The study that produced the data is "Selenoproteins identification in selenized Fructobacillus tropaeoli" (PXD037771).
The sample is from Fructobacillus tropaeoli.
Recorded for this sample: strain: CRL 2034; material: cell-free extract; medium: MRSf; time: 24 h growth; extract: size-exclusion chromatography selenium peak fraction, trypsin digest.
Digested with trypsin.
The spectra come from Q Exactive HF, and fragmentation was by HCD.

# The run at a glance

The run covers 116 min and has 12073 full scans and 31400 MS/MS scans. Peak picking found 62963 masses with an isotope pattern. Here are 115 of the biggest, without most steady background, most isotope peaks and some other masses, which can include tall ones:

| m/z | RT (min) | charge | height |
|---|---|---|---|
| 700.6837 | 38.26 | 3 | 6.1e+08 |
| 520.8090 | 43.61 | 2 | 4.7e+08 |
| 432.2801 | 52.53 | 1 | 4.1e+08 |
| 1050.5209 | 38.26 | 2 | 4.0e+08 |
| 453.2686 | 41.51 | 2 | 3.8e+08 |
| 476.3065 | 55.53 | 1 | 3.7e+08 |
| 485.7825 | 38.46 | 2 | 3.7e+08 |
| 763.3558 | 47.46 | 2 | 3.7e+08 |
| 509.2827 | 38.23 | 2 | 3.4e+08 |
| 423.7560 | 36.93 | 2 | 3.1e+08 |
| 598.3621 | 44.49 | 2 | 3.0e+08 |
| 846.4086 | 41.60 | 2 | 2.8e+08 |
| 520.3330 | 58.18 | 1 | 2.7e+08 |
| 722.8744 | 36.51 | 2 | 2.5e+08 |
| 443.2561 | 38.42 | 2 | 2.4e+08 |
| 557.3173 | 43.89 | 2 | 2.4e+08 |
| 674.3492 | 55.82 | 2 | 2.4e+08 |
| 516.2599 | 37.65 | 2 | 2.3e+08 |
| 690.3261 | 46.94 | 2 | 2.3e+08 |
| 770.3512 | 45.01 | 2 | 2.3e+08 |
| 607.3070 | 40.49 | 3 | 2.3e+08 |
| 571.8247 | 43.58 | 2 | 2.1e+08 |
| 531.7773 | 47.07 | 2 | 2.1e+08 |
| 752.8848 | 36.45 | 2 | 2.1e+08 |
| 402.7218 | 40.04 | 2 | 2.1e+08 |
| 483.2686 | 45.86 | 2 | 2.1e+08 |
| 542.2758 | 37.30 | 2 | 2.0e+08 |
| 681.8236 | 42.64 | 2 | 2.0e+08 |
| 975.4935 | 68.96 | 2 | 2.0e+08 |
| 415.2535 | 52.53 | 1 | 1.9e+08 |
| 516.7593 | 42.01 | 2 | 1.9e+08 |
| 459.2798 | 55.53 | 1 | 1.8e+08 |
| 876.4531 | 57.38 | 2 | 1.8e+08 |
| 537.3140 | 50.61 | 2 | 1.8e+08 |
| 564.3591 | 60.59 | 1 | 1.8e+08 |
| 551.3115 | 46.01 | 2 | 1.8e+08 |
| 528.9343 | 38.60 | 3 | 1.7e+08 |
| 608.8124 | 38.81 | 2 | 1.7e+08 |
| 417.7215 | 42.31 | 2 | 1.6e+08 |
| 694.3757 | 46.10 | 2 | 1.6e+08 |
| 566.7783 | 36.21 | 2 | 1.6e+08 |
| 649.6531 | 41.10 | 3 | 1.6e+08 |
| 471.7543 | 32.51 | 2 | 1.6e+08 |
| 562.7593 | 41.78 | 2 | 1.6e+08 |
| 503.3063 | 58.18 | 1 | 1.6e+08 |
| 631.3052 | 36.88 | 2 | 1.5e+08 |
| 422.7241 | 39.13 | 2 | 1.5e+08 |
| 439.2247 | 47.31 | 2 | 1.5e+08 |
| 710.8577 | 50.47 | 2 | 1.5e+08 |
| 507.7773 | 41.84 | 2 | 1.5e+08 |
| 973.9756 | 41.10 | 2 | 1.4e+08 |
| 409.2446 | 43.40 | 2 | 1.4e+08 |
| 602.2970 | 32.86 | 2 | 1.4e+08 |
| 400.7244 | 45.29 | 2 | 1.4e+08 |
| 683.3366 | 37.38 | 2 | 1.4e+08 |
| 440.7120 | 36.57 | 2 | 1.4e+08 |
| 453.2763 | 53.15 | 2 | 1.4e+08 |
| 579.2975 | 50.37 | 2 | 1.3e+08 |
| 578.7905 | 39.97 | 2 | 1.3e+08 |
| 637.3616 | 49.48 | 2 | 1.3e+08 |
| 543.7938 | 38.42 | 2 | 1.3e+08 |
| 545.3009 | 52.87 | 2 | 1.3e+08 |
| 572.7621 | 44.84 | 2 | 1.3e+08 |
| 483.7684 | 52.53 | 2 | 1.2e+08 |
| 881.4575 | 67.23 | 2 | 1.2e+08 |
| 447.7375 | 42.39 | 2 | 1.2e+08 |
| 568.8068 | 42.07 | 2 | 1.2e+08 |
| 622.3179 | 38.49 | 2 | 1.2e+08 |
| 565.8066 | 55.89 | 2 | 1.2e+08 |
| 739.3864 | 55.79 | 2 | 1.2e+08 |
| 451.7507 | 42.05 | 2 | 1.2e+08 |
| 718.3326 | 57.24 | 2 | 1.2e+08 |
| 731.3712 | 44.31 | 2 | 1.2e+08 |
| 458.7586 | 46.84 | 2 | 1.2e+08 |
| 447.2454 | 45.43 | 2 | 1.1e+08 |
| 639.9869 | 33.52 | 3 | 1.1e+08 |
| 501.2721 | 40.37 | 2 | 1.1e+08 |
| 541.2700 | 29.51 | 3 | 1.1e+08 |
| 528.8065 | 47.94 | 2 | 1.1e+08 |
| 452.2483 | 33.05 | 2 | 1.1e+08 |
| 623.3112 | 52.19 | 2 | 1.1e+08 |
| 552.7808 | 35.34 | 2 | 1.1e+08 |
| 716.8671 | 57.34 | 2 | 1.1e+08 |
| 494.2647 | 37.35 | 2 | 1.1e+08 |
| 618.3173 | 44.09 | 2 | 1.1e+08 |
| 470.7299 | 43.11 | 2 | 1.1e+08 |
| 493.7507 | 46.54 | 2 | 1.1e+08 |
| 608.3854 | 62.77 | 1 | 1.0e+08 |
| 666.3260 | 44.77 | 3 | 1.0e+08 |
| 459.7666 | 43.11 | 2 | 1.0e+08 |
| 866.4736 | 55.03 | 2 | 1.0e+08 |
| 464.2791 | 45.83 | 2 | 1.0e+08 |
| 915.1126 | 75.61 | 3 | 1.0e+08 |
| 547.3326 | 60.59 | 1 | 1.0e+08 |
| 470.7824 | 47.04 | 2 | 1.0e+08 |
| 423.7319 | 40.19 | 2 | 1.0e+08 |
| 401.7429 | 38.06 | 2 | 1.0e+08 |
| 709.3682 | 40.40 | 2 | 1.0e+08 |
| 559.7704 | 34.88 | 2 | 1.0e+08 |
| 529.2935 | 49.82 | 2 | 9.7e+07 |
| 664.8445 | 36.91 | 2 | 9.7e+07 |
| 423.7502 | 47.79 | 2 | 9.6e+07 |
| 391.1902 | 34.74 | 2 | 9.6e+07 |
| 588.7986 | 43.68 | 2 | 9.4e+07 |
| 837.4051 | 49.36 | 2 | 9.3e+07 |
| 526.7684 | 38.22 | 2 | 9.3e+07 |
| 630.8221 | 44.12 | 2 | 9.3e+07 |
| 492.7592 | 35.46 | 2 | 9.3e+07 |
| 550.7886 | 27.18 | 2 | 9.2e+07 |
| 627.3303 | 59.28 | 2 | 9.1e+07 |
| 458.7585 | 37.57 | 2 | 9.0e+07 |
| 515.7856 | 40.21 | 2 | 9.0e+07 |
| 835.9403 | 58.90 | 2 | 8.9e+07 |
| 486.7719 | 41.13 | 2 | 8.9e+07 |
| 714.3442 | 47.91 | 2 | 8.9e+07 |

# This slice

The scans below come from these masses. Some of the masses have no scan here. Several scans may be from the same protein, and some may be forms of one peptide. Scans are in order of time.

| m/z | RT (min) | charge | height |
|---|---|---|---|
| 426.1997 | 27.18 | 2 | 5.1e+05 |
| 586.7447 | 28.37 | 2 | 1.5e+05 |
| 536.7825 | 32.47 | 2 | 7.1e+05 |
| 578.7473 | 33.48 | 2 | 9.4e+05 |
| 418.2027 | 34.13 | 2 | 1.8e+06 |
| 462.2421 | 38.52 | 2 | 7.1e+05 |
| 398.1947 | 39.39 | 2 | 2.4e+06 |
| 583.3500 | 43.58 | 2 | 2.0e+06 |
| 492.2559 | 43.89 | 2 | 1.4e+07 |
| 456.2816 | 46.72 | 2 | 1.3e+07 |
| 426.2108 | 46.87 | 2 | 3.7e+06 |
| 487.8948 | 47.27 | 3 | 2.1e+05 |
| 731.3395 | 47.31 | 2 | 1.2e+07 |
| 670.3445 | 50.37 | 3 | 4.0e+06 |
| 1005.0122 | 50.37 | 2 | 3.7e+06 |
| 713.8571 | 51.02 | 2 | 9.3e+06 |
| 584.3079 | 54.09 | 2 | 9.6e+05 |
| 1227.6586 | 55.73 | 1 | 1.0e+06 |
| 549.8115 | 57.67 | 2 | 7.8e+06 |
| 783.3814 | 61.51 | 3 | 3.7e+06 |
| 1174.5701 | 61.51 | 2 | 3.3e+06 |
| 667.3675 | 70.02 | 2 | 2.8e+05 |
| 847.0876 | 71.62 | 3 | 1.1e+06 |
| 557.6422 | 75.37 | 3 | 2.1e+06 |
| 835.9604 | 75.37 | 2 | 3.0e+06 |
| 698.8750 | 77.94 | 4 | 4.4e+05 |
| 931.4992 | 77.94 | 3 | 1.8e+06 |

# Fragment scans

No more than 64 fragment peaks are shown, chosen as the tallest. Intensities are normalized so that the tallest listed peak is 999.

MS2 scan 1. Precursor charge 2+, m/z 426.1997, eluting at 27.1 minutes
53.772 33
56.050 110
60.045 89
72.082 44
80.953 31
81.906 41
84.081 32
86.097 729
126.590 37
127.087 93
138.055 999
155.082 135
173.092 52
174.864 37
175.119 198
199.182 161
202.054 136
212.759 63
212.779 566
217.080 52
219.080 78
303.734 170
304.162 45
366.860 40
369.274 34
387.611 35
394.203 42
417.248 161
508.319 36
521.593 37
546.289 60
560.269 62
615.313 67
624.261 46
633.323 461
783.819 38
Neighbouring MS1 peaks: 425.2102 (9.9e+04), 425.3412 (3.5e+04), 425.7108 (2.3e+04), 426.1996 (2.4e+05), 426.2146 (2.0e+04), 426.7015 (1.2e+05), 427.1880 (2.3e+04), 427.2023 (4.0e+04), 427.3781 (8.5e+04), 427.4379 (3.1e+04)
Ranking:
- AM[Oxidation]SELER | very strong, 99%
From: ATP-dependent zinc metalloprotease FtsH (ftsH, A0ABN9YVI6)
Fragment matches: 175.119 y1; 304.162 y2; 417.248 y3; 546.289 y4; 633.323 y5; 219.080 b2; 615.313 y5-H2O; 155.082 b2-CH4SO; 394.203 parent-CH4SO++; 60.045 imm. S; 86.097 imm. L/I

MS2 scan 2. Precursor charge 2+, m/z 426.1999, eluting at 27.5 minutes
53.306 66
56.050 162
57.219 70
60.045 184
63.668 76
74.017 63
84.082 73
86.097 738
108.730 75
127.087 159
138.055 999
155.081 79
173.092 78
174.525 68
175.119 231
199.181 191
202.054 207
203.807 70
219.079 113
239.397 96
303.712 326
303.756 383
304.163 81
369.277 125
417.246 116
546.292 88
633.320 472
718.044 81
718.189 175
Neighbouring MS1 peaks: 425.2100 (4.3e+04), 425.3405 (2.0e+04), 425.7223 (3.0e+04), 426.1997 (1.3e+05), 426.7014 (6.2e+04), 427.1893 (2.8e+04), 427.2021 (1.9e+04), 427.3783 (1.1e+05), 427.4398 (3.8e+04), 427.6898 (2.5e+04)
Same precursor as scan 1 and at about the same time. The peaks in common include scan 1's b2, y1, y2, y3, y4 and y5.
Ranking:
- AM[Oxidation]SELER | very strong, 99%
From: ATP-dependent zinc metalloprotease FtsH (ftsH, A0ABN9YVI6)
Fragment matches: 175.119 y1; 304.163 y2; 417.246 y3; 546.292 y4; 633.320 y5; 219.079 b2; 155.081 b2-CH4SO; 60.045 imm. S; 86.097 imm. L/I

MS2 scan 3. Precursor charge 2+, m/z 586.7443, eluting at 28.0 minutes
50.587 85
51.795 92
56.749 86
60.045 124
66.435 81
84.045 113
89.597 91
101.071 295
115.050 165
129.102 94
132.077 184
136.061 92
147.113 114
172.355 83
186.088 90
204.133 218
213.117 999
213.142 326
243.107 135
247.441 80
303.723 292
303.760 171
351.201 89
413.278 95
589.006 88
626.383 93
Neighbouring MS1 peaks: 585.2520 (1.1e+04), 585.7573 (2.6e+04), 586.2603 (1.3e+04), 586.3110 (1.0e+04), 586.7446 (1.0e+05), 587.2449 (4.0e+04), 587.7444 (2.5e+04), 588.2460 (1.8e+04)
Ranking:
- GGQGGM[Oxidation]M[Oxidation]GNFGK | strong, 90%
From: ATP-dependent zinc metalloprotease FtsH (ftsH, A0ABN9YVI6)
Fragment matches: 147.113 y1; 204.133 y2; 351.201 y3; 115.050 b2; 243.107 b3; 129.102 y1-H2O; 84.045 imm. Q-NH3; 101.071 imm. Q

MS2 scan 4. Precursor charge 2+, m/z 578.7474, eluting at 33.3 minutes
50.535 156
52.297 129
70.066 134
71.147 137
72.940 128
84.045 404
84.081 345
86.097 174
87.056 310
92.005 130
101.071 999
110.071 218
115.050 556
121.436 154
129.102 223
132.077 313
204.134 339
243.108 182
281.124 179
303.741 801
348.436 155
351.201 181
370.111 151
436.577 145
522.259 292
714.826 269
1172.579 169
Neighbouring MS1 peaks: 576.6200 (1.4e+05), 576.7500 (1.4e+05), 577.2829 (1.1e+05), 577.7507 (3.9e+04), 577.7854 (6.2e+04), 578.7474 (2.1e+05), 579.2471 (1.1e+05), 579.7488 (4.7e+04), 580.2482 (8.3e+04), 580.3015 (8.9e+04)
Ranking:
- GGQGGMM[Oxidation]GNFGK | weak, 45%
- GGQGGM[Oxidation]MGNFGK | weak, 45%
The fragments leave the site open.
From: ATP-dependent zinc metalloprotease FtsH (ftsH, A0ABN9YVI6)
Fragment matches, taking the likeliest candidate: 204.134 y2; 351.201 y3; 115.050 b2; 243.108 b3; 129.102 y1-H2O; 87.056 a2; 84.045 imm. Q-NH3; 84.081 imm. K-NH3; 101.071 imm. Q

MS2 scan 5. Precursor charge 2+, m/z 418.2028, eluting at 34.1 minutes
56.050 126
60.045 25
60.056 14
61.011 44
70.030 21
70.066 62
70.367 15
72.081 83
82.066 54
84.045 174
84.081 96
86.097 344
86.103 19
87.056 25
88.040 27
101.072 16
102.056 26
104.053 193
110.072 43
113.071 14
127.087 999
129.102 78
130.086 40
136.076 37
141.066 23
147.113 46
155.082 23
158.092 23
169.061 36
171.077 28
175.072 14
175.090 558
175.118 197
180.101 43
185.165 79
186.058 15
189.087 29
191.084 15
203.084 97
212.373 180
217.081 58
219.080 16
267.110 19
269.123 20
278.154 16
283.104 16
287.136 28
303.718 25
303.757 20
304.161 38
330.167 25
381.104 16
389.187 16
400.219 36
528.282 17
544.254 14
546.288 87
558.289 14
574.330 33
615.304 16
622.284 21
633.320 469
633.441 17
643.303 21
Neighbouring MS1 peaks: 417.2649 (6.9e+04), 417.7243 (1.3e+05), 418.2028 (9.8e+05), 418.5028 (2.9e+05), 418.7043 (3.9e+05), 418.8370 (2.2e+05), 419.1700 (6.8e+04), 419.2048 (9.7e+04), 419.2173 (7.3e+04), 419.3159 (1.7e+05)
Compared with scan 1, this peptide measures about 15.99 Da lighter. Shared peaks include scan 1's y1, y2, y4 and y5. Moved by the same mass: that scan's b2 to 203.084.
Ranking:
- AMSELER | very strong, 98%
From: ATP-dependent zinc metalloprotease FtsH (ftsH, A0ABN9YVI6)
Fragment matches: 175.118 y1; 304.161 y2; 546.288 y4; 633.320 y5; 203.084 b2; 158.092 y1-NH3; 287.136 y2-NH3; 400.219 y3-NH3; 528.282 y4-H2O; 615.304 y5-H2O; 175.090 a2; 189.087 internal-SE-CO; 191.084 internal-MS-CO; 217.081 internal-SE; 219.080 internal-MS; 330.167 internal-SEL; 60.045 imm. S; 84.045 imm. E-H2O; 86.097 imm. L/I; 102.056 imm. E; 104.053 imm. M

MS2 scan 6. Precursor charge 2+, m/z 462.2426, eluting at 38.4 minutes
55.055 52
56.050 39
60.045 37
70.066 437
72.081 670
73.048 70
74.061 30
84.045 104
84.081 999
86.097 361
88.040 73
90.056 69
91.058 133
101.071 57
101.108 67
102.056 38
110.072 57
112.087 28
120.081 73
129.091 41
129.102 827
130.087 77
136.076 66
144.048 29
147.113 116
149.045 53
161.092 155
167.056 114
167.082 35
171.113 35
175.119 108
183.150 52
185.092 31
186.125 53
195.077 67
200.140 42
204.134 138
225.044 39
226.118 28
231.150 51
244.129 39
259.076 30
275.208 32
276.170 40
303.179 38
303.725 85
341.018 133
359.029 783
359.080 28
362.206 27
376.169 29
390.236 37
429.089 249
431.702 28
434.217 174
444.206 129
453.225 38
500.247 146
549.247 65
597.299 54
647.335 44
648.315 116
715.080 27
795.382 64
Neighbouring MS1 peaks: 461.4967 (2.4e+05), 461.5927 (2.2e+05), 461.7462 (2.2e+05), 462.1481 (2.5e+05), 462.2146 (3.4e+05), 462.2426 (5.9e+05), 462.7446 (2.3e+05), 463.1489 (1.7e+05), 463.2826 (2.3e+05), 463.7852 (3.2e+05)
Ranking:
- KFVDMGAR | very strong, 99%
From: ATP-dependent zinc metalloprotease FtsH (ftsH, A0ABN9YVI6)
Fragment matches: 175.119 y1; 303.179 y3; 434.217 y4; 549.247 y5; 648.315 y6; 795.382 y7; 276.170 b2; 101.108 a1; 72.081 imm. V; 84.081 imm. K-NH3; 88.040 imm. D; 112.087 imm. R-NH3; 120.081 imm. F

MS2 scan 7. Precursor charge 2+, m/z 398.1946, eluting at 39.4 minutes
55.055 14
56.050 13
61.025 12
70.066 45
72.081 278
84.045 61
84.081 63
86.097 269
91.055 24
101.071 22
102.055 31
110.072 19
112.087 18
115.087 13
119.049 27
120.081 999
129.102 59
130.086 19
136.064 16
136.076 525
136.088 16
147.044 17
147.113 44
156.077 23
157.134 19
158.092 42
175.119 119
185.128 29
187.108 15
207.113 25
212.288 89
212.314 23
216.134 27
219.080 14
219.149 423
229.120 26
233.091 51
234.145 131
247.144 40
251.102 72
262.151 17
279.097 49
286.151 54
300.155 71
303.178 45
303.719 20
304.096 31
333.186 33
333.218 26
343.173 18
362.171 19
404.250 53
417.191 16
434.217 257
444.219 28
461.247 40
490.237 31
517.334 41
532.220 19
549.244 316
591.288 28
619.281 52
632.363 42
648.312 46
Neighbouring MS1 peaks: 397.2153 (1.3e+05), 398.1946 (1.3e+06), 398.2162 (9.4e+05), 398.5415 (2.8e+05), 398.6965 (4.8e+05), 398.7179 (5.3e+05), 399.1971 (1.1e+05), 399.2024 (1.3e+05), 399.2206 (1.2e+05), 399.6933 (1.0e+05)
Relative to scan 6, the neutral mass is about 128.10 Da lighter. Shared peaks include scan 6's y1, y3, y4, y5 and y6.
Ranking:
- FVDMGAR | very strong, 99%
From: ATP-dependent zinc metalloprotease FtsH (ftsH, A0ABN9YVI6)
Fragment matches: 175.119 y1; 303.178 y3; 434.217 y4; 549.244 y5; 648.312 y6; 247.144 b2; 362.171 b3; 158.092 y1-NH3; 286.151 y3-NH3; 417.191 y4-NH3; 532.220 b5-H2O; 219.149 a2; 304.096 internal-DMG; 72.081 imm. V; 112.087 imm. R-NH3; 120.081 imm. F

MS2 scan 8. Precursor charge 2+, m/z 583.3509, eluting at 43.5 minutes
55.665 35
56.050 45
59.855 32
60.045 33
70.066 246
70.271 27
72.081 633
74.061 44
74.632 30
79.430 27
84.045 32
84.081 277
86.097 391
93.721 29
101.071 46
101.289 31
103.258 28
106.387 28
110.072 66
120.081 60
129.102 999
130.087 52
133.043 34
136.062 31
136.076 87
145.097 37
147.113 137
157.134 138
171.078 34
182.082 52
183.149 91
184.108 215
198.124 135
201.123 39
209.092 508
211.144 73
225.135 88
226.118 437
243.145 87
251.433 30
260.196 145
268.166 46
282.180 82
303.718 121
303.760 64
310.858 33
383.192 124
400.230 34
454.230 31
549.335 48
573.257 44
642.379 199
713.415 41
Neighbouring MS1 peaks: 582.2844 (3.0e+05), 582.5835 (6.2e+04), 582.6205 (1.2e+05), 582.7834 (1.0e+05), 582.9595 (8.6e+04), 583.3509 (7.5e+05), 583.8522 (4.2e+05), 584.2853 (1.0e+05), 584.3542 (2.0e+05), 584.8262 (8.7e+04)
Ranking:
- NKPLAPAVDLK | very strong, 99%
From: ATP-dependent zinc metalloprotease FtsH (ftsH, A0ABN9YVI6)
Fragment matches: 147.113 y1; 260.196 y2; 642.379 y6; 713.415 y7; 243.145 b2; 129.102 y1-H2O; 130.087 y1-NH3; 225.135 b2-H2O; 226.118 b2-NH3; 268.166 internal-PAV; 282.180 internal-PLA; 383.192 internal-PAVD; 549.335 internal-PLAPAV; 70.066 imm. P; 72.081 imm. V; 84.081 imm. K-NH3; 86.097 imm. L/I

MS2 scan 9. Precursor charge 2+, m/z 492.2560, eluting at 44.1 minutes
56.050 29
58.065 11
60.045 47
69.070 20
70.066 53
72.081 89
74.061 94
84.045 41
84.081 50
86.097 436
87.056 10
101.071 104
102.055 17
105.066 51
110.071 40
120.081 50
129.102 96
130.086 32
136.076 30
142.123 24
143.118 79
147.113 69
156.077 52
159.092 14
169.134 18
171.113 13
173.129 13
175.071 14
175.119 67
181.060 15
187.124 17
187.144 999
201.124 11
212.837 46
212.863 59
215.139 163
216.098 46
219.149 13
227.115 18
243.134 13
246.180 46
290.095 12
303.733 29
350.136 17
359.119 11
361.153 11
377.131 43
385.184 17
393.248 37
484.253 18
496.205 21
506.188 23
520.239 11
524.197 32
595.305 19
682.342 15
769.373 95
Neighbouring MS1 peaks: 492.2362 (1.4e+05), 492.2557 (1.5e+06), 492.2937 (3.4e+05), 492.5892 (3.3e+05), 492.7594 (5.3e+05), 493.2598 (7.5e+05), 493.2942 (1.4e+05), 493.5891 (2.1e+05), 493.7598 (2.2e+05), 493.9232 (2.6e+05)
Ranking:
- TLSSSDFVK | very strong, 99%
From: ATP-dependent zinc metalloprotease FtsH (ftsH, A0ABN9YVI6)
Fragment matches: 147.113 y1; 246.180 y2; 393.248 y3; 595.305 y5; 682.342 y6; 769.373 y7; 385.184 y7++; 215.139 b2; 129.102 y1-H2O; 130.086 y1-NH3; 74.061 a1; 187.144 a2; 173.129 internal-LS-CO; 175.071 internal-SS; 201.124 internal-LS; 290.095 internal-SSD; 350.136 internal-SDF; 377.131 internal-SSSD; 60.045 imm. S; 72.081 imm. V; 84.081 imm. K-NH3; 86.097 imm. L/I; 120.081 imm. F

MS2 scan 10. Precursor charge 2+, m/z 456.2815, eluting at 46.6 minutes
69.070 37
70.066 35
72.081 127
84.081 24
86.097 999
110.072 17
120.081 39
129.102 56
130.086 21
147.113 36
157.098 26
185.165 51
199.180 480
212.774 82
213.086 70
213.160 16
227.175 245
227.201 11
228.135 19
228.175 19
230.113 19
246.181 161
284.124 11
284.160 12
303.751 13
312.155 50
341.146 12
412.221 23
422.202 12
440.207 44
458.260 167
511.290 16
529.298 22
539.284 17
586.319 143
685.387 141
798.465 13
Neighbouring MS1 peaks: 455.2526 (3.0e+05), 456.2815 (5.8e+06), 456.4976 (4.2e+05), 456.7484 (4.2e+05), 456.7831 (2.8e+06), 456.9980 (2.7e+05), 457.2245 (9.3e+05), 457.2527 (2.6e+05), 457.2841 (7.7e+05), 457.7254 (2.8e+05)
Ranking:
- ILVGAPDVK | very strong, 99%
From: ATP-dependent zinc metalloprotease FtsH (ftsH, A0ABN9YVI6)
Fragment matches: 147.113 y1; 246.181 y2; 458.260 y4; 529.298 y5; 586.319 y6; 685.387 y7; 798.465 y8; 227.175 b2; 129.102 y1-H2O; 130.086 y1-NH3; 511.290 y5-H2O; 199.180 a2; 157.098 internal-VG; 185.165 internal-LV-CO; 213.086 internal-PD; 213.160 internal-LV; 228.135 internal-VGA; 284.124 internal-APD; 312.155 internal-PDV; 341.146 internal-GAPD; 70.066 imm. P; 72.081 imm. V; 84.081 imm. K-NH3; 86.097 imm. L/I

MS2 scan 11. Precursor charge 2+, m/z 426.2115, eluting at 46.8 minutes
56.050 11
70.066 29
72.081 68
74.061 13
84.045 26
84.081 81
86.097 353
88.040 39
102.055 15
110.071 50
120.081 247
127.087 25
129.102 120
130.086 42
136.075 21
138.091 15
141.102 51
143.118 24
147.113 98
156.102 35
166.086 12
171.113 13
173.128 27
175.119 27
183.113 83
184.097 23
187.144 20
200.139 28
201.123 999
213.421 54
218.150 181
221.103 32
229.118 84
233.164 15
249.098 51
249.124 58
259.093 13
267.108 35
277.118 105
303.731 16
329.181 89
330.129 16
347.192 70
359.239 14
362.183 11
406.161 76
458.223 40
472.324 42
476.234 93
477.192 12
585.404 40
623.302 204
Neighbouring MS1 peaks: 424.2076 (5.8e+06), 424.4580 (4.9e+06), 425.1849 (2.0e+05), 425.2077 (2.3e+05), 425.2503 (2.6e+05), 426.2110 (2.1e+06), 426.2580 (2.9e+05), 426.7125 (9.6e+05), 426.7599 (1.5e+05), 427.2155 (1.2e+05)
Ranking:
- DLFEEAK | very strong, 99%
From: ATP-dependent zinc metalloprotease FtsH (ftsH, A0ABN9YVI6)
Fragment matches: 147.113 y1; 218.150 y2; 347.192 y3; 476.234 y4; 623.302 y5; 229.118 b2; 129.102 y1-H2O; 130.086 y1-NH3; 200.139 y2-H2O; 329.181 y3-H2O; 458.223 y4-H2O; 88.040 a1; 201.123 a2; 249.124 internal-FE-CO; 259.093 internal-EE; 277.118 internal-FE; 330.129 internal-EEA; 406.161 internal-FEE; 84.045 imm. E-H2O; 84.081 imm. K-NH3; 86.097 imm. L/I; 102.055 imm. E; 120.081 imm. F

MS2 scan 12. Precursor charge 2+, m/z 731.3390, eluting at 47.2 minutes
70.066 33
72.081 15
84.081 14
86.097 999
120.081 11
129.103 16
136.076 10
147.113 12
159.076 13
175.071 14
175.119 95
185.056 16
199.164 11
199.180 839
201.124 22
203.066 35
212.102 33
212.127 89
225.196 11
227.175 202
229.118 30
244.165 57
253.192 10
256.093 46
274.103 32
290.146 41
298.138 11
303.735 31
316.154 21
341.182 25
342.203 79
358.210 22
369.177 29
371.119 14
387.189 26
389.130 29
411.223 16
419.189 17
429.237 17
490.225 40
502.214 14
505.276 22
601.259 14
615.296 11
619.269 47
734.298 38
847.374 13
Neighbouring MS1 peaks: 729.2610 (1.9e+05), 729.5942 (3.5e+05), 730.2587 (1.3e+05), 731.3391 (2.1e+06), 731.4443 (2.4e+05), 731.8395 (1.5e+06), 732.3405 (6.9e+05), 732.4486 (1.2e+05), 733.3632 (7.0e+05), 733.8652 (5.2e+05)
Ranking:
- LIDSADLDEAEDR | very strong, 99%
From: ATP-dependent zinc metalloprotease FtsH (ftsH, A0ABN9YVI6)
Fragment matches: 175.119 y1; 290.146 y2; 419.189 y3; 490.225 y4; 619.269 y5; 734.298 y6; 847.374 y7; 227.175 b2; 342.203 b3; 429.237 b4; 615.296 b6; 601.259 y5-H2O; 411.223 b4-H2O; 199.180 a2; 159.076 internal-SA; 175.071 internal-DS-CO; 185.056 internal-DS-H2O; 201.124 internal-ID-CO; 203.066 internal-DS; 229.118 internal-ID; 256.093 internal-DSA-H2O; 274.103 internal-DSA; 387.189 internal-IDSA; 389.130 internal-DSAD; 86.097 imm. L/I

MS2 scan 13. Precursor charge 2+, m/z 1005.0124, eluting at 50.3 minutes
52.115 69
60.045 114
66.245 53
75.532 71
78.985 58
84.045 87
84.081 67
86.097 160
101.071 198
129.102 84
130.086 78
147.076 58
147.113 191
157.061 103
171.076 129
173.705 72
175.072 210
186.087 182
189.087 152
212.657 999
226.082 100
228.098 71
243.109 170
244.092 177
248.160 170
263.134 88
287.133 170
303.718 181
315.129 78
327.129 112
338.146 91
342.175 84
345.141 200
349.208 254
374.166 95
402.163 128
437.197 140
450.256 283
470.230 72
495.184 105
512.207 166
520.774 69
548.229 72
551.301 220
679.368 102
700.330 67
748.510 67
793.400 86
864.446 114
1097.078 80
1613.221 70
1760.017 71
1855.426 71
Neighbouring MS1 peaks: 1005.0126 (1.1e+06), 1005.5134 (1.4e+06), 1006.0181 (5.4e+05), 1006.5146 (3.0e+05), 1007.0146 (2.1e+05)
Ranking:
- SSSTGQGLNSLLANQTTTTK | very strong, 99%
From: ATP-dependent zinc metalloprotease FtsH (ftsH, A0ABN9YVI6)
Fragment matches: 147.113 y1; 248.160 y2; 349.208 y3; 450.256 y4; 551.301 y5; 679.368 y6; 793.400 y7; 864.446 y8; 175.072 b2; 548.229 b6; 129.102 y1-H2O; 130.086 y1-NH3; 157.061 b2-H2O; 244.092 b3-H2O; 345.141 b4-H2O; 402.163 b5-H2O; 700.330 b8-H2O; 60.045 a1; 147.076 a2; 243.109 internal-GQG; 287.133 internal-TGQ; 374.166 internal-STGQ; 84.045 imm. Q-NH3; 84.081 imm. K-NH3; 86.097 imm. L/I; 101.071 imm. Q

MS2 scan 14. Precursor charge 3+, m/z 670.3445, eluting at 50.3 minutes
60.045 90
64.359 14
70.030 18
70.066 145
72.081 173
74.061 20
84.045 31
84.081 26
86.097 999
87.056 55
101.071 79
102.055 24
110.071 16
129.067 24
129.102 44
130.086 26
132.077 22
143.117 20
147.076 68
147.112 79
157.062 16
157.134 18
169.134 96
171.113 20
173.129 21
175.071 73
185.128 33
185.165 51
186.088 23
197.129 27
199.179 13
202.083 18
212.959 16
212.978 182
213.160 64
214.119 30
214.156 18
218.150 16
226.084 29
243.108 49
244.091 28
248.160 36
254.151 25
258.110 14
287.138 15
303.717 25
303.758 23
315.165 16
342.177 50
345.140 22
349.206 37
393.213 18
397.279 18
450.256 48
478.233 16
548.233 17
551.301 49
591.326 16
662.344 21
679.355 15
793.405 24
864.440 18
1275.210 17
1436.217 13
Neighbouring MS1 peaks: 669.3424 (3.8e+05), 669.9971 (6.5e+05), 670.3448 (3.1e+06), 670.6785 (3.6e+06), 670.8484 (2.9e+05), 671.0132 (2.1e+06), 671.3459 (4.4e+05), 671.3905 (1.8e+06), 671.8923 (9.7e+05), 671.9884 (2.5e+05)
Same neutral mass as scan 13, at another charge and at about the same time. Recurring here: that scan's y1, y2, y3, y4, y5, y6, y7 and y8.
Ranking:
- SSSTGQGLNSLLANQTTTTK | very strong, 99%
From: ATP-dependent zinc metalloprotease FtsH (ftsH, A0ABN9YVI6)
Fragment matches: 147.112 y1; 74.061 y1++; 248.160 y2; 349.206 y3; 450.256 y4; 551.301 y5; 679.355 y6; 793.405 y7; 864.440 y8; 175.071 b2; 548.233 b6; 129.102 y1-H2O; 130.086 y1-NH3; 662.344 y6-NH3; 157.062 b2-H2O; 244.091 b3-H2O; 345.140 b4-H2O; 60.045 a1; 147.076 a2; 143.117 internal-GL-CO; 157.134 internal-LA-CO; 171.113 internal-GL; 185.128 internal-LA; 186.088 internal-GQ; 202.083 internal-NS; 243.108 internal-NQ; 315.165 internal-LNS; 84.045 imm. Q-NH3; 84.081 imm. K-NH3; 86.097 imm. L/I; 87.056 imm. N; 101.071 imm. Q

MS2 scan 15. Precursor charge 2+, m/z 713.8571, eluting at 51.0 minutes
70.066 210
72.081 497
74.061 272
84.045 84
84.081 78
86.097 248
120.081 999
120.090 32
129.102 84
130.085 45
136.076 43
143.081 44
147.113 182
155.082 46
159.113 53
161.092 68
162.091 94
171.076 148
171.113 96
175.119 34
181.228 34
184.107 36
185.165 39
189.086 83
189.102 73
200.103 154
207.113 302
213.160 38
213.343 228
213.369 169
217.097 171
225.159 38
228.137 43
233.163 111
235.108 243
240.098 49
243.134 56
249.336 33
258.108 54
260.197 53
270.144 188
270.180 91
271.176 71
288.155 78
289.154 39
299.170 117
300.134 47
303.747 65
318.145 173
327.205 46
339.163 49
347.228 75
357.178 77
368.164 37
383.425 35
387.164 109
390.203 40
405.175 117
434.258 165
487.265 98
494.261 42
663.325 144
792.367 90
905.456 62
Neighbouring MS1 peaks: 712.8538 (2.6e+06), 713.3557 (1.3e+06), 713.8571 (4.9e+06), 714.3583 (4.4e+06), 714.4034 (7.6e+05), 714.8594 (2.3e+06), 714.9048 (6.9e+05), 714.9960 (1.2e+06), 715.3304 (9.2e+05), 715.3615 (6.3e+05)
Ranking:
- FSTSVLENDSSLK | very strong, 99%
From: ATP-dependent zinc metalloprotease FtsH (ftsH, A0ABN9YVI6)
Fragment matches: 147.113 y1; 260.197 y2; 347.228 y3; 434.258 y4; 663.325 y6; 792.367 y7; 905.456 y8; 235.108 b2; 129.102 y1-H2O; 130.085 y1-NH3; 494.261 y9-NH3++; 217.097 b2-H2O; 318.145 b3-H2O; 405.175 b4-H2O; 207.113 a2; 161.092 internal-ST-CO; 171.076 internal-ST-H2O; 185.165 internal-VL-CO; 189.086 internal-ST; 213.160 internal-VL; 243.134 internal-LE; 270.144 internal-TSV-H2O; 288.155 internal-TSV; 339.163 internal-LEN-H2O; 357.178 internal-LEN; 72.081 imm. V; 74.061 imm. T; 84.045 imm. E-H2O; 84.081 imm. K-NH3; 86.097 imm. L/I; 120.081 imm. F

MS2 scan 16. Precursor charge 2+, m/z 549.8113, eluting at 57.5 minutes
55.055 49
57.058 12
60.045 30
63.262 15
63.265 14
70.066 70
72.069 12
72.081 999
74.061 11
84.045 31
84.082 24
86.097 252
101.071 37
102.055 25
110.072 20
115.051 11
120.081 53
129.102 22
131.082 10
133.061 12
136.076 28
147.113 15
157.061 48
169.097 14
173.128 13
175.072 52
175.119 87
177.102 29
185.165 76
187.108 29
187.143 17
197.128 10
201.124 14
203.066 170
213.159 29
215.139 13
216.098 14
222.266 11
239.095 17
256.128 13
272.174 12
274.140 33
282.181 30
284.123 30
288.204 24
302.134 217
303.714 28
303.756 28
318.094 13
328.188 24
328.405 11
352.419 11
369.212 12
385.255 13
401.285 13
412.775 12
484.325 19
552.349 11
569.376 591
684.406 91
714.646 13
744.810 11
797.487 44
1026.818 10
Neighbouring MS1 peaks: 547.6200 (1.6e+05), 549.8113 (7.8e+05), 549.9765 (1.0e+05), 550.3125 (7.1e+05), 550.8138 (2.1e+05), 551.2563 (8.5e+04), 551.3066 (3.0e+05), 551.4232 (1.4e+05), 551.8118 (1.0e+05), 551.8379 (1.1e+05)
Ranking:
- SDVLDPALLR | very strong, 99%
From: ATP-dependent zinc metalloprotease FtsH (ftsH, A0ABN9YVI6)
Fragment matches: 175.119 y1; 288.204 y2; 401.285 y3; 569.376 y5; 684.406 y6; 797.487 y7; 203.066 b2; 302.134 b3; 552.349 y5-NH3; 284.123 b3-H2O; 60.045 a1; 175.072 a2; 274.140 a3; 169.097 internal-PA; 185.165 internal-VL-CO; 213.159 internal-VL; 282.181 internal-PAL; 328.188 internal-DVL; 70.066 imm. P; 72.081 imm. V; 86.097 imm. L/I

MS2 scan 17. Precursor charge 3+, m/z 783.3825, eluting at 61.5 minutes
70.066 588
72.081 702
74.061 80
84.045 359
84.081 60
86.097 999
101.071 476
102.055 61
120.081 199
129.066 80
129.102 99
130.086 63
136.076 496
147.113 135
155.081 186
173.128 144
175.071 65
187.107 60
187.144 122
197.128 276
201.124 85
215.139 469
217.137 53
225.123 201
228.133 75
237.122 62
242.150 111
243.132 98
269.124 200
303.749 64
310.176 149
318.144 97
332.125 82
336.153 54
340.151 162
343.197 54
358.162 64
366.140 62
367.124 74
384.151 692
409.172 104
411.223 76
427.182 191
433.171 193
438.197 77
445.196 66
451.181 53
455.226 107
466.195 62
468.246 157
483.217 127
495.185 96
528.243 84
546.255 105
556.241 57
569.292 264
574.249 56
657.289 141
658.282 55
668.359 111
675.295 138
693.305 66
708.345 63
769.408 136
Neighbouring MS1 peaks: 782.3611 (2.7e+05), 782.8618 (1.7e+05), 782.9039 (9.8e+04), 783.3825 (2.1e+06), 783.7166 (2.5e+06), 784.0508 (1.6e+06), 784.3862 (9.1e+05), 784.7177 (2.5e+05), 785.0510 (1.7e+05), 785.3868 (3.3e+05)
Ranking:
- EIDSFTIQPGNDVYTVTGTYK | very strong, 99%
From: ATP-dependent zinc metalloprotease FtsH (ftsH, A0ABN9YVI6)
Fragment matches: 147.113 y1; 74.061 y1++; 310.176 y2; 411.223 y3; 468.246 y4; 569.292 y5; 668.359 y6; 769.408 y7; 243.132 b2; 358.162 b3; 445.196 b4; 693.305 b6; 129.102 y1-H2O; 130.086 y1-NH3; 225.123 b2-H2O; 340.151 b3-H2O; 427.182 b4-H2O; 574.249 b5-H2O; 675.295 b6-H2O; 102.055 a1; 215.139 a2; 155.081 internal-PG; 173.128 internal-TV-CO; 201.124 internal-TV; 242.150 internal-IQ; 269.124 internal-PGN; 318.144 internal-SFT-H2O; 336.153 internal-SFT; 343.197 internal-TIQ; 384.151 internal-PGND; 451.181 internal-DSFT; 483.217 internal-PGNDV; 70.066 imm. P; 72.081 imm. V; 84.045 imm. E-H2O; 84.081 imm. K-NH3; 86.097 imm. L/I; 101.071 imm. Q; 120.081 imm. F; 136.076 imm. Y

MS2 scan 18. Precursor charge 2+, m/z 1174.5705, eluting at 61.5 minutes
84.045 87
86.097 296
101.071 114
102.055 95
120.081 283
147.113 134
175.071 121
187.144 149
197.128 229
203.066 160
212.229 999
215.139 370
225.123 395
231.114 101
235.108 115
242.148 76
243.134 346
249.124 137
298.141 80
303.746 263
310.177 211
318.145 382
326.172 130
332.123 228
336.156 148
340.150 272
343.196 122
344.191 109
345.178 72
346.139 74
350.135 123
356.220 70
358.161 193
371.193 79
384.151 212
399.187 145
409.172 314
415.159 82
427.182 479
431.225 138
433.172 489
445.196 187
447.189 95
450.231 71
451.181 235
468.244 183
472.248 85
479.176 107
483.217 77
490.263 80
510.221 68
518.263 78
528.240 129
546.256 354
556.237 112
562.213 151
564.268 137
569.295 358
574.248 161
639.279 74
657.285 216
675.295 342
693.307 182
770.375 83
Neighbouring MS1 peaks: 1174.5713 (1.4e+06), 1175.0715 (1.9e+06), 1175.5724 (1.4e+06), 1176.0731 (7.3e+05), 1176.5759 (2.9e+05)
Same neutral mass as scan 17, in a different charge state and at about the same time. The peaks in common include that scan's b2, b3, b4, b6, y1, y2, y4 and y5.
Ranking:
- EIDSFTIQPGNDVYTVTGTYK | strong, 90%
From: ATP-dependent zinc metalloprotease FtsH (ftsH, A0ABN9YVI6)
Fragment matches: 147.113 y1; 310.177 y2; 468.244 y4; 569.295 y5; 243.134 b2; 358.161 b3; 445.196 b4; 693.307 b6; 450.231 y4-H2O; 225.123 b2-H2O; 340.150 b3-H2O; 427.182 b4-H2O; 574.248 b5-H2O; 675.295 b6-H2O; 102.055 a1; 215.139 a2; 318.145 internal-SFT-H2O; 332.123 internal-DSF-H2O; 336.156 internal-SFT; 343.196 internal-TIQ; 350.135 internal-DSF; 384.151 internal-PGND; 451.181 internal-DSFT; 483.217 internal-PGNDV; 490.263 internal-FTIQ; 84.045 imm. E-H2O; 86.097 imm. L/I; 101.071 imm. Q; 120.081 imm. F

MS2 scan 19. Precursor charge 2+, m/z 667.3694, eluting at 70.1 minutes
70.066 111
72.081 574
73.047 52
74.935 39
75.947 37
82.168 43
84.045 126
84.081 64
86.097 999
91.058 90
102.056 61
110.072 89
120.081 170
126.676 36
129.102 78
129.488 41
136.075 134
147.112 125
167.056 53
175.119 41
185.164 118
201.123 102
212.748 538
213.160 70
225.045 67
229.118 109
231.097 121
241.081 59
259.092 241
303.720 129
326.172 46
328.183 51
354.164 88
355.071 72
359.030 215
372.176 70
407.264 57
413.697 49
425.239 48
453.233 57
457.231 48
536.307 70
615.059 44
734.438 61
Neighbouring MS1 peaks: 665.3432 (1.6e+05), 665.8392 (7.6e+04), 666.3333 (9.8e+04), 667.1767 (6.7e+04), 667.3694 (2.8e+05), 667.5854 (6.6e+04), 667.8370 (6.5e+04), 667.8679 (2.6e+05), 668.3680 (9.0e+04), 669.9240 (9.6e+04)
Ranking:
- EELVEVVEFLK | very strong, 99%
From: ATP-dependent zinc metalloprotease FtsH (ftsH, A0ABN9YVI6)
Fragment matches: 147.112 y1; 407.264 y3; 536.307 y4; 734.438 y6; 259.092 b2; 372.176 b3; 129.102 y1-H2O; 241.081 b2-H2O; 354.164 b3-H2O; 453.233 b4-H2O; 102.056 a1; 231.097 a2; 185.164 internal-LV-CO; 201.123 internal-VE-CO; 213.160 internal-LV; 229.118 internal-VE; 328.183 internal-VEV; 457.231 internal-EVVE; 72.081 imm. V; 84.045 imm. E-H2O; 84.081 imm. K-NH3; 86.097 imm. L/I; 120.081 imm. F

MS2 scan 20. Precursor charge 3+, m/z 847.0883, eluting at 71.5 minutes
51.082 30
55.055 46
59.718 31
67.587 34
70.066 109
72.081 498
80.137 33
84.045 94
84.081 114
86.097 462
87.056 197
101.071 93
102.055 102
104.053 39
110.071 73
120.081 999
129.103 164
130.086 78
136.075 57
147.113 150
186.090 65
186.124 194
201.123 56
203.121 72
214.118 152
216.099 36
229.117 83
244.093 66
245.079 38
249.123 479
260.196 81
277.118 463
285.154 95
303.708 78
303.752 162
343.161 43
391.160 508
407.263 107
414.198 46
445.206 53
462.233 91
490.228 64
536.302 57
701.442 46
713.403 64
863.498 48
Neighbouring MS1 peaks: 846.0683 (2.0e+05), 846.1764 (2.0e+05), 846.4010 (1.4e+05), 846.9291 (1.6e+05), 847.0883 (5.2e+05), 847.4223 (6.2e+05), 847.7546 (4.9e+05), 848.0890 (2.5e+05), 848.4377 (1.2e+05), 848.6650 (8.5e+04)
Relative to scan 19, this peptide measures about 1205.52 Da heavier. Recurring here: that scan's y1, y3 and y4.
Ranking:
- FENVAGSDEEKEELVEVVEFLK | strong, 90%
From: ATP-dependent zinc metalloprotease FtsH (ftsH, A0ABN9YVI6)
Fragment matches: 147.113 y1; 260.196 y2; 407.263 y3; 536.302 y4; 277.118 b2; 391.160 b3; 490.228 b4; 129.103 y1-H2O; 130.086 y1-NH3; 249.123 a2; 462.233 a4; 186.124 internal-NV-CO; 201.123 internal-VE-CO; 214.118 internal-NV; 216.099 internal-AGS; 229.117 internal-VE; 244.093 internal-EN; 285.154 internal-NVA; 343.161 internal-ENV; 414.198 internal-ENVA; 72.081 imm. V; 84.045 imm. E-H2O; 84.081 imm. K-NH3; 86.097 imm. L/I; 87.056 imm. N; 102.055 imm. E; 120.081 imm. F

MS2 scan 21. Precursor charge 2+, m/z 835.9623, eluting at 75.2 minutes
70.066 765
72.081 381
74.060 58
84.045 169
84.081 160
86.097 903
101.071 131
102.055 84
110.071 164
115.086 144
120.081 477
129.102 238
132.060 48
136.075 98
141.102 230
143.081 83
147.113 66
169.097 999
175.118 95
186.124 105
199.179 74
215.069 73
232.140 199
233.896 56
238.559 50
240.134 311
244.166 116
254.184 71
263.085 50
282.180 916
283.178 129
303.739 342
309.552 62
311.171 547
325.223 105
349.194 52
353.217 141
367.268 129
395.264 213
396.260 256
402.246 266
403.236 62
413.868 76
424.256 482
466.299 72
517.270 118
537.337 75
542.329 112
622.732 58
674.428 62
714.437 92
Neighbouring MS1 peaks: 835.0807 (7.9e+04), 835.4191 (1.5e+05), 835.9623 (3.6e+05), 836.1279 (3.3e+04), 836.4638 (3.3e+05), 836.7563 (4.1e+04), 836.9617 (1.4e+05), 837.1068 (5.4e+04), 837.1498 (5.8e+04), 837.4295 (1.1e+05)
Ranking:
- AAPAIIFIDEIDAVGR | very strong, 99%
From: ATP-dependent zinc metalloprotease FtsH (ftsH, A0ABN9YVI6)
Fragment matches: 175.118 y1; 232.140 y2; 402.246 y4; 517.270 y5; 143.081 b2; 240.134 b3; 311.171 b4; 424.256 b5; 537.337 b6; 115.086 a2; 283.178 a4; 396.260 a5; 141.102 internal-AP-CO; 169.097 internal-AP; 282.180 internal-PAI; 353.217 internal-APAI; 395.264 internal-PAII; 542.329 internal-PAIIF; 70.066 imm. P; 72.081 imm. V; 84.045 imm. E-H2O; 86.097 imm. L/I; 102.055 imm. E; 120.081 imm. F

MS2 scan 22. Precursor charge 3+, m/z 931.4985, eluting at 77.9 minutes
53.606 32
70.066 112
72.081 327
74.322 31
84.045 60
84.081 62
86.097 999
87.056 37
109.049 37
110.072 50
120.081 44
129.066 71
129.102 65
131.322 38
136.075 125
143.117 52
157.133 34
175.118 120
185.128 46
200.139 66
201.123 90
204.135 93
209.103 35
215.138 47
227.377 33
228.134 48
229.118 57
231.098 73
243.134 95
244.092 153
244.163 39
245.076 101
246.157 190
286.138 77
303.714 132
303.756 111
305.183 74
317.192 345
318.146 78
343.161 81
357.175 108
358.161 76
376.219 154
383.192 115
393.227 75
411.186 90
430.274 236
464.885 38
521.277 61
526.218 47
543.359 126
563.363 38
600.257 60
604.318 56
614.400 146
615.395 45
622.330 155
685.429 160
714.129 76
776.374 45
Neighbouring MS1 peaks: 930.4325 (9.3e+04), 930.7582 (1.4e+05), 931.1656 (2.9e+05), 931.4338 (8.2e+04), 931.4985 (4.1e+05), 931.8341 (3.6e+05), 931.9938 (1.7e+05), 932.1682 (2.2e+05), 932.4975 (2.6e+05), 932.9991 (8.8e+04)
Ranking:
- AIAHQTPGYVGADLENLLNEAALLAAR picked at isotope +1 | strong, 90%
From: ATP-dependent zinc metalloprotease FtsH (ftsH, A0ABN9YVI6)
Fragment matches: 175.118 y1; 246.157 y2; 317.192 y3; 430.274 y4; 543.359 y5; 614.400 y6; 685.429 y7; 185.128 b2; 393.227 b4; 521.277 b5; 622.330 b6; 604.318 b6-H2O; 157.133 a2; 129.066 internal-GA; 200.139 internal-NL-CO; 201.123 internal-DL-CO; 209.103 internal-AH; 215.138 internal-LE-CO; 228.134 internal-NL; 229.118 internal-DL; 243.134 internal-LE; 244.092 internal-EN; 318.146 internal-PGY; 343.161 internal-VGAD; 357.175 internal-LEN; 358.161 internal-DLE; 70.066 imm. P; 72.081 imm. V; 84.045 imm. E-H2O; 86.097 imm. L/I; 87.056 imm. N; 110.072 imm. H; 136.075 imm. Y

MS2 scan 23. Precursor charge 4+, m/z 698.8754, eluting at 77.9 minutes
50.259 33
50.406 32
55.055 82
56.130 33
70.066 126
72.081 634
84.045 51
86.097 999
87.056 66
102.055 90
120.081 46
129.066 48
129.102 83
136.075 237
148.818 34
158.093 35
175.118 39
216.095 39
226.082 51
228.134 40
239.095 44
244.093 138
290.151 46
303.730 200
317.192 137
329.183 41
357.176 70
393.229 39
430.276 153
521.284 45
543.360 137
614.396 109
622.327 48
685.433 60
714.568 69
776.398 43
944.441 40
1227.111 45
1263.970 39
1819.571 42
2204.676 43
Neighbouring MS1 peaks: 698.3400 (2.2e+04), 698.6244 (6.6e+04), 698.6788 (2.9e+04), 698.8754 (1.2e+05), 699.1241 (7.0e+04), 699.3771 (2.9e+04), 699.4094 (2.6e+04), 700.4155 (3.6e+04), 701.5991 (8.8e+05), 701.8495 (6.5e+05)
Ranking:
- AIAHQTPGYVGADLENLLNEAALLAAR picked at isotope +1 | strong, 90%
From: ATP-dependent zinc metalloprotease FtsH (ftsH, A0ABN9YVI6)
Fragment matches: 175.118 y1; 317.192 y3; 430.276 y4; 543.360 y5; 614.396 y6; 685.433 y7; 393.229 b4; 521.284 b5; 622.327 b6; 776.398 b8; 158.093 y1-NH3; 129.066 internal-GA; 216.095 internal-EN-CO; 226.082 internal-EN-H2O; 228.134 internal-NL; 244.093 internal-EN; 357.176 internal-LEN; 70.066 imm. P; 72.081 imm. V; 84.045 imm. E-H2O; 86.097 imm. L/I; 87.056 imm. N; 102.055 imm. E; 136.075 imm. Y

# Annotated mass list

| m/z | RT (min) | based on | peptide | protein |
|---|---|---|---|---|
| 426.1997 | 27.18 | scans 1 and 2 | AM[Oxidation]SELER | ftsH |
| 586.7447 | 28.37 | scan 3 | GGQGGM[Oxidation]M[Oxidation]GNFGK | ftsH |
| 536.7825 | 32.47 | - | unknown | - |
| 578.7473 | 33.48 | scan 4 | GGQGGMM[Oxidation]GNFGK (site uncertain) | ftsH |
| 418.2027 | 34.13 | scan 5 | AMSELER | ftsH |
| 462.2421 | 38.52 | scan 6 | KFVDMGAR | ftsH |
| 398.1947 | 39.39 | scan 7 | FVDMGAR | ftsH |
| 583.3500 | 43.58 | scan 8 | NKPLAPAVDLK | ftsH |
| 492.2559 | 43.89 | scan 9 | TLSSSDFVK | ftsH |
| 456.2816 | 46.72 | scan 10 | ILVGAPDVK | ftsH |
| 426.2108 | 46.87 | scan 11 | DLFEEAK | ftsH |
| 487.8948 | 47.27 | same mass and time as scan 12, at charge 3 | LIDSADLDEAEDR | ftsH |
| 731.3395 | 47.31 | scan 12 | LIDSADLDEAEDR | ftsH |
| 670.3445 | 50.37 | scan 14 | SSSTGQGLNSLLANQTTTTK | ftsH |
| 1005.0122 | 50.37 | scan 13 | SSSTGQGLNSLLANQTTTTK | ftsH |
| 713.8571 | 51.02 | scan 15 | FSTSVLENDSSLK | ftsH |
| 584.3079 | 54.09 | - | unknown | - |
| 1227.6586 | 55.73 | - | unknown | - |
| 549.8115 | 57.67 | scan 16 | SDVLDPALLR | ftsH |
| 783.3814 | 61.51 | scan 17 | EIDSFTIQPGNDVYTVTGTYK | ftsH |
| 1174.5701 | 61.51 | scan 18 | EIDSFTIQPGNDVYTVTGTYK | ftsH |
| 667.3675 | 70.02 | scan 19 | EELVEVVEFLK | ftsH |
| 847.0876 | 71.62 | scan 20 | FENVAGSDEEKEELVEVVEFLK | ftsH |
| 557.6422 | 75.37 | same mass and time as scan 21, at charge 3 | AAPAIIFIDEIDAVGR | ftsH |
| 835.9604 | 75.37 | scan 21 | AAPAIIFIDEIDAVGR | ftsH |
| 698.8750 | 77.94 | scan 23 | AIAHQTPGYVGADLENLLNEAALLAAR picked at isotope +1 | ftsH |
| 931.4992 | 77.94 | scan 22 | AIAHQTPGYVGADLENLLNEAALLAAR picked at isotope +1 | ftsH |

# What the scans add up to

- Scans 1, 2, 3, 4, 5, 6, 7, 8, 9, 10, 11, 12, 13, 14, 15, 16, 17, 18, 19, 20, 21, 22 and 23: 17 peptides of ATP-dependent zinc metalloprotease FtsH (ftsH, A0ABN9YVI6). These scans cover residues 39-47, 53-73, 78-110, 162-173, 188-209, 213-220, 272-278, 280-295, 337-346, 354-362, 374-411, 416-428 and 439-445 of its 692 residues.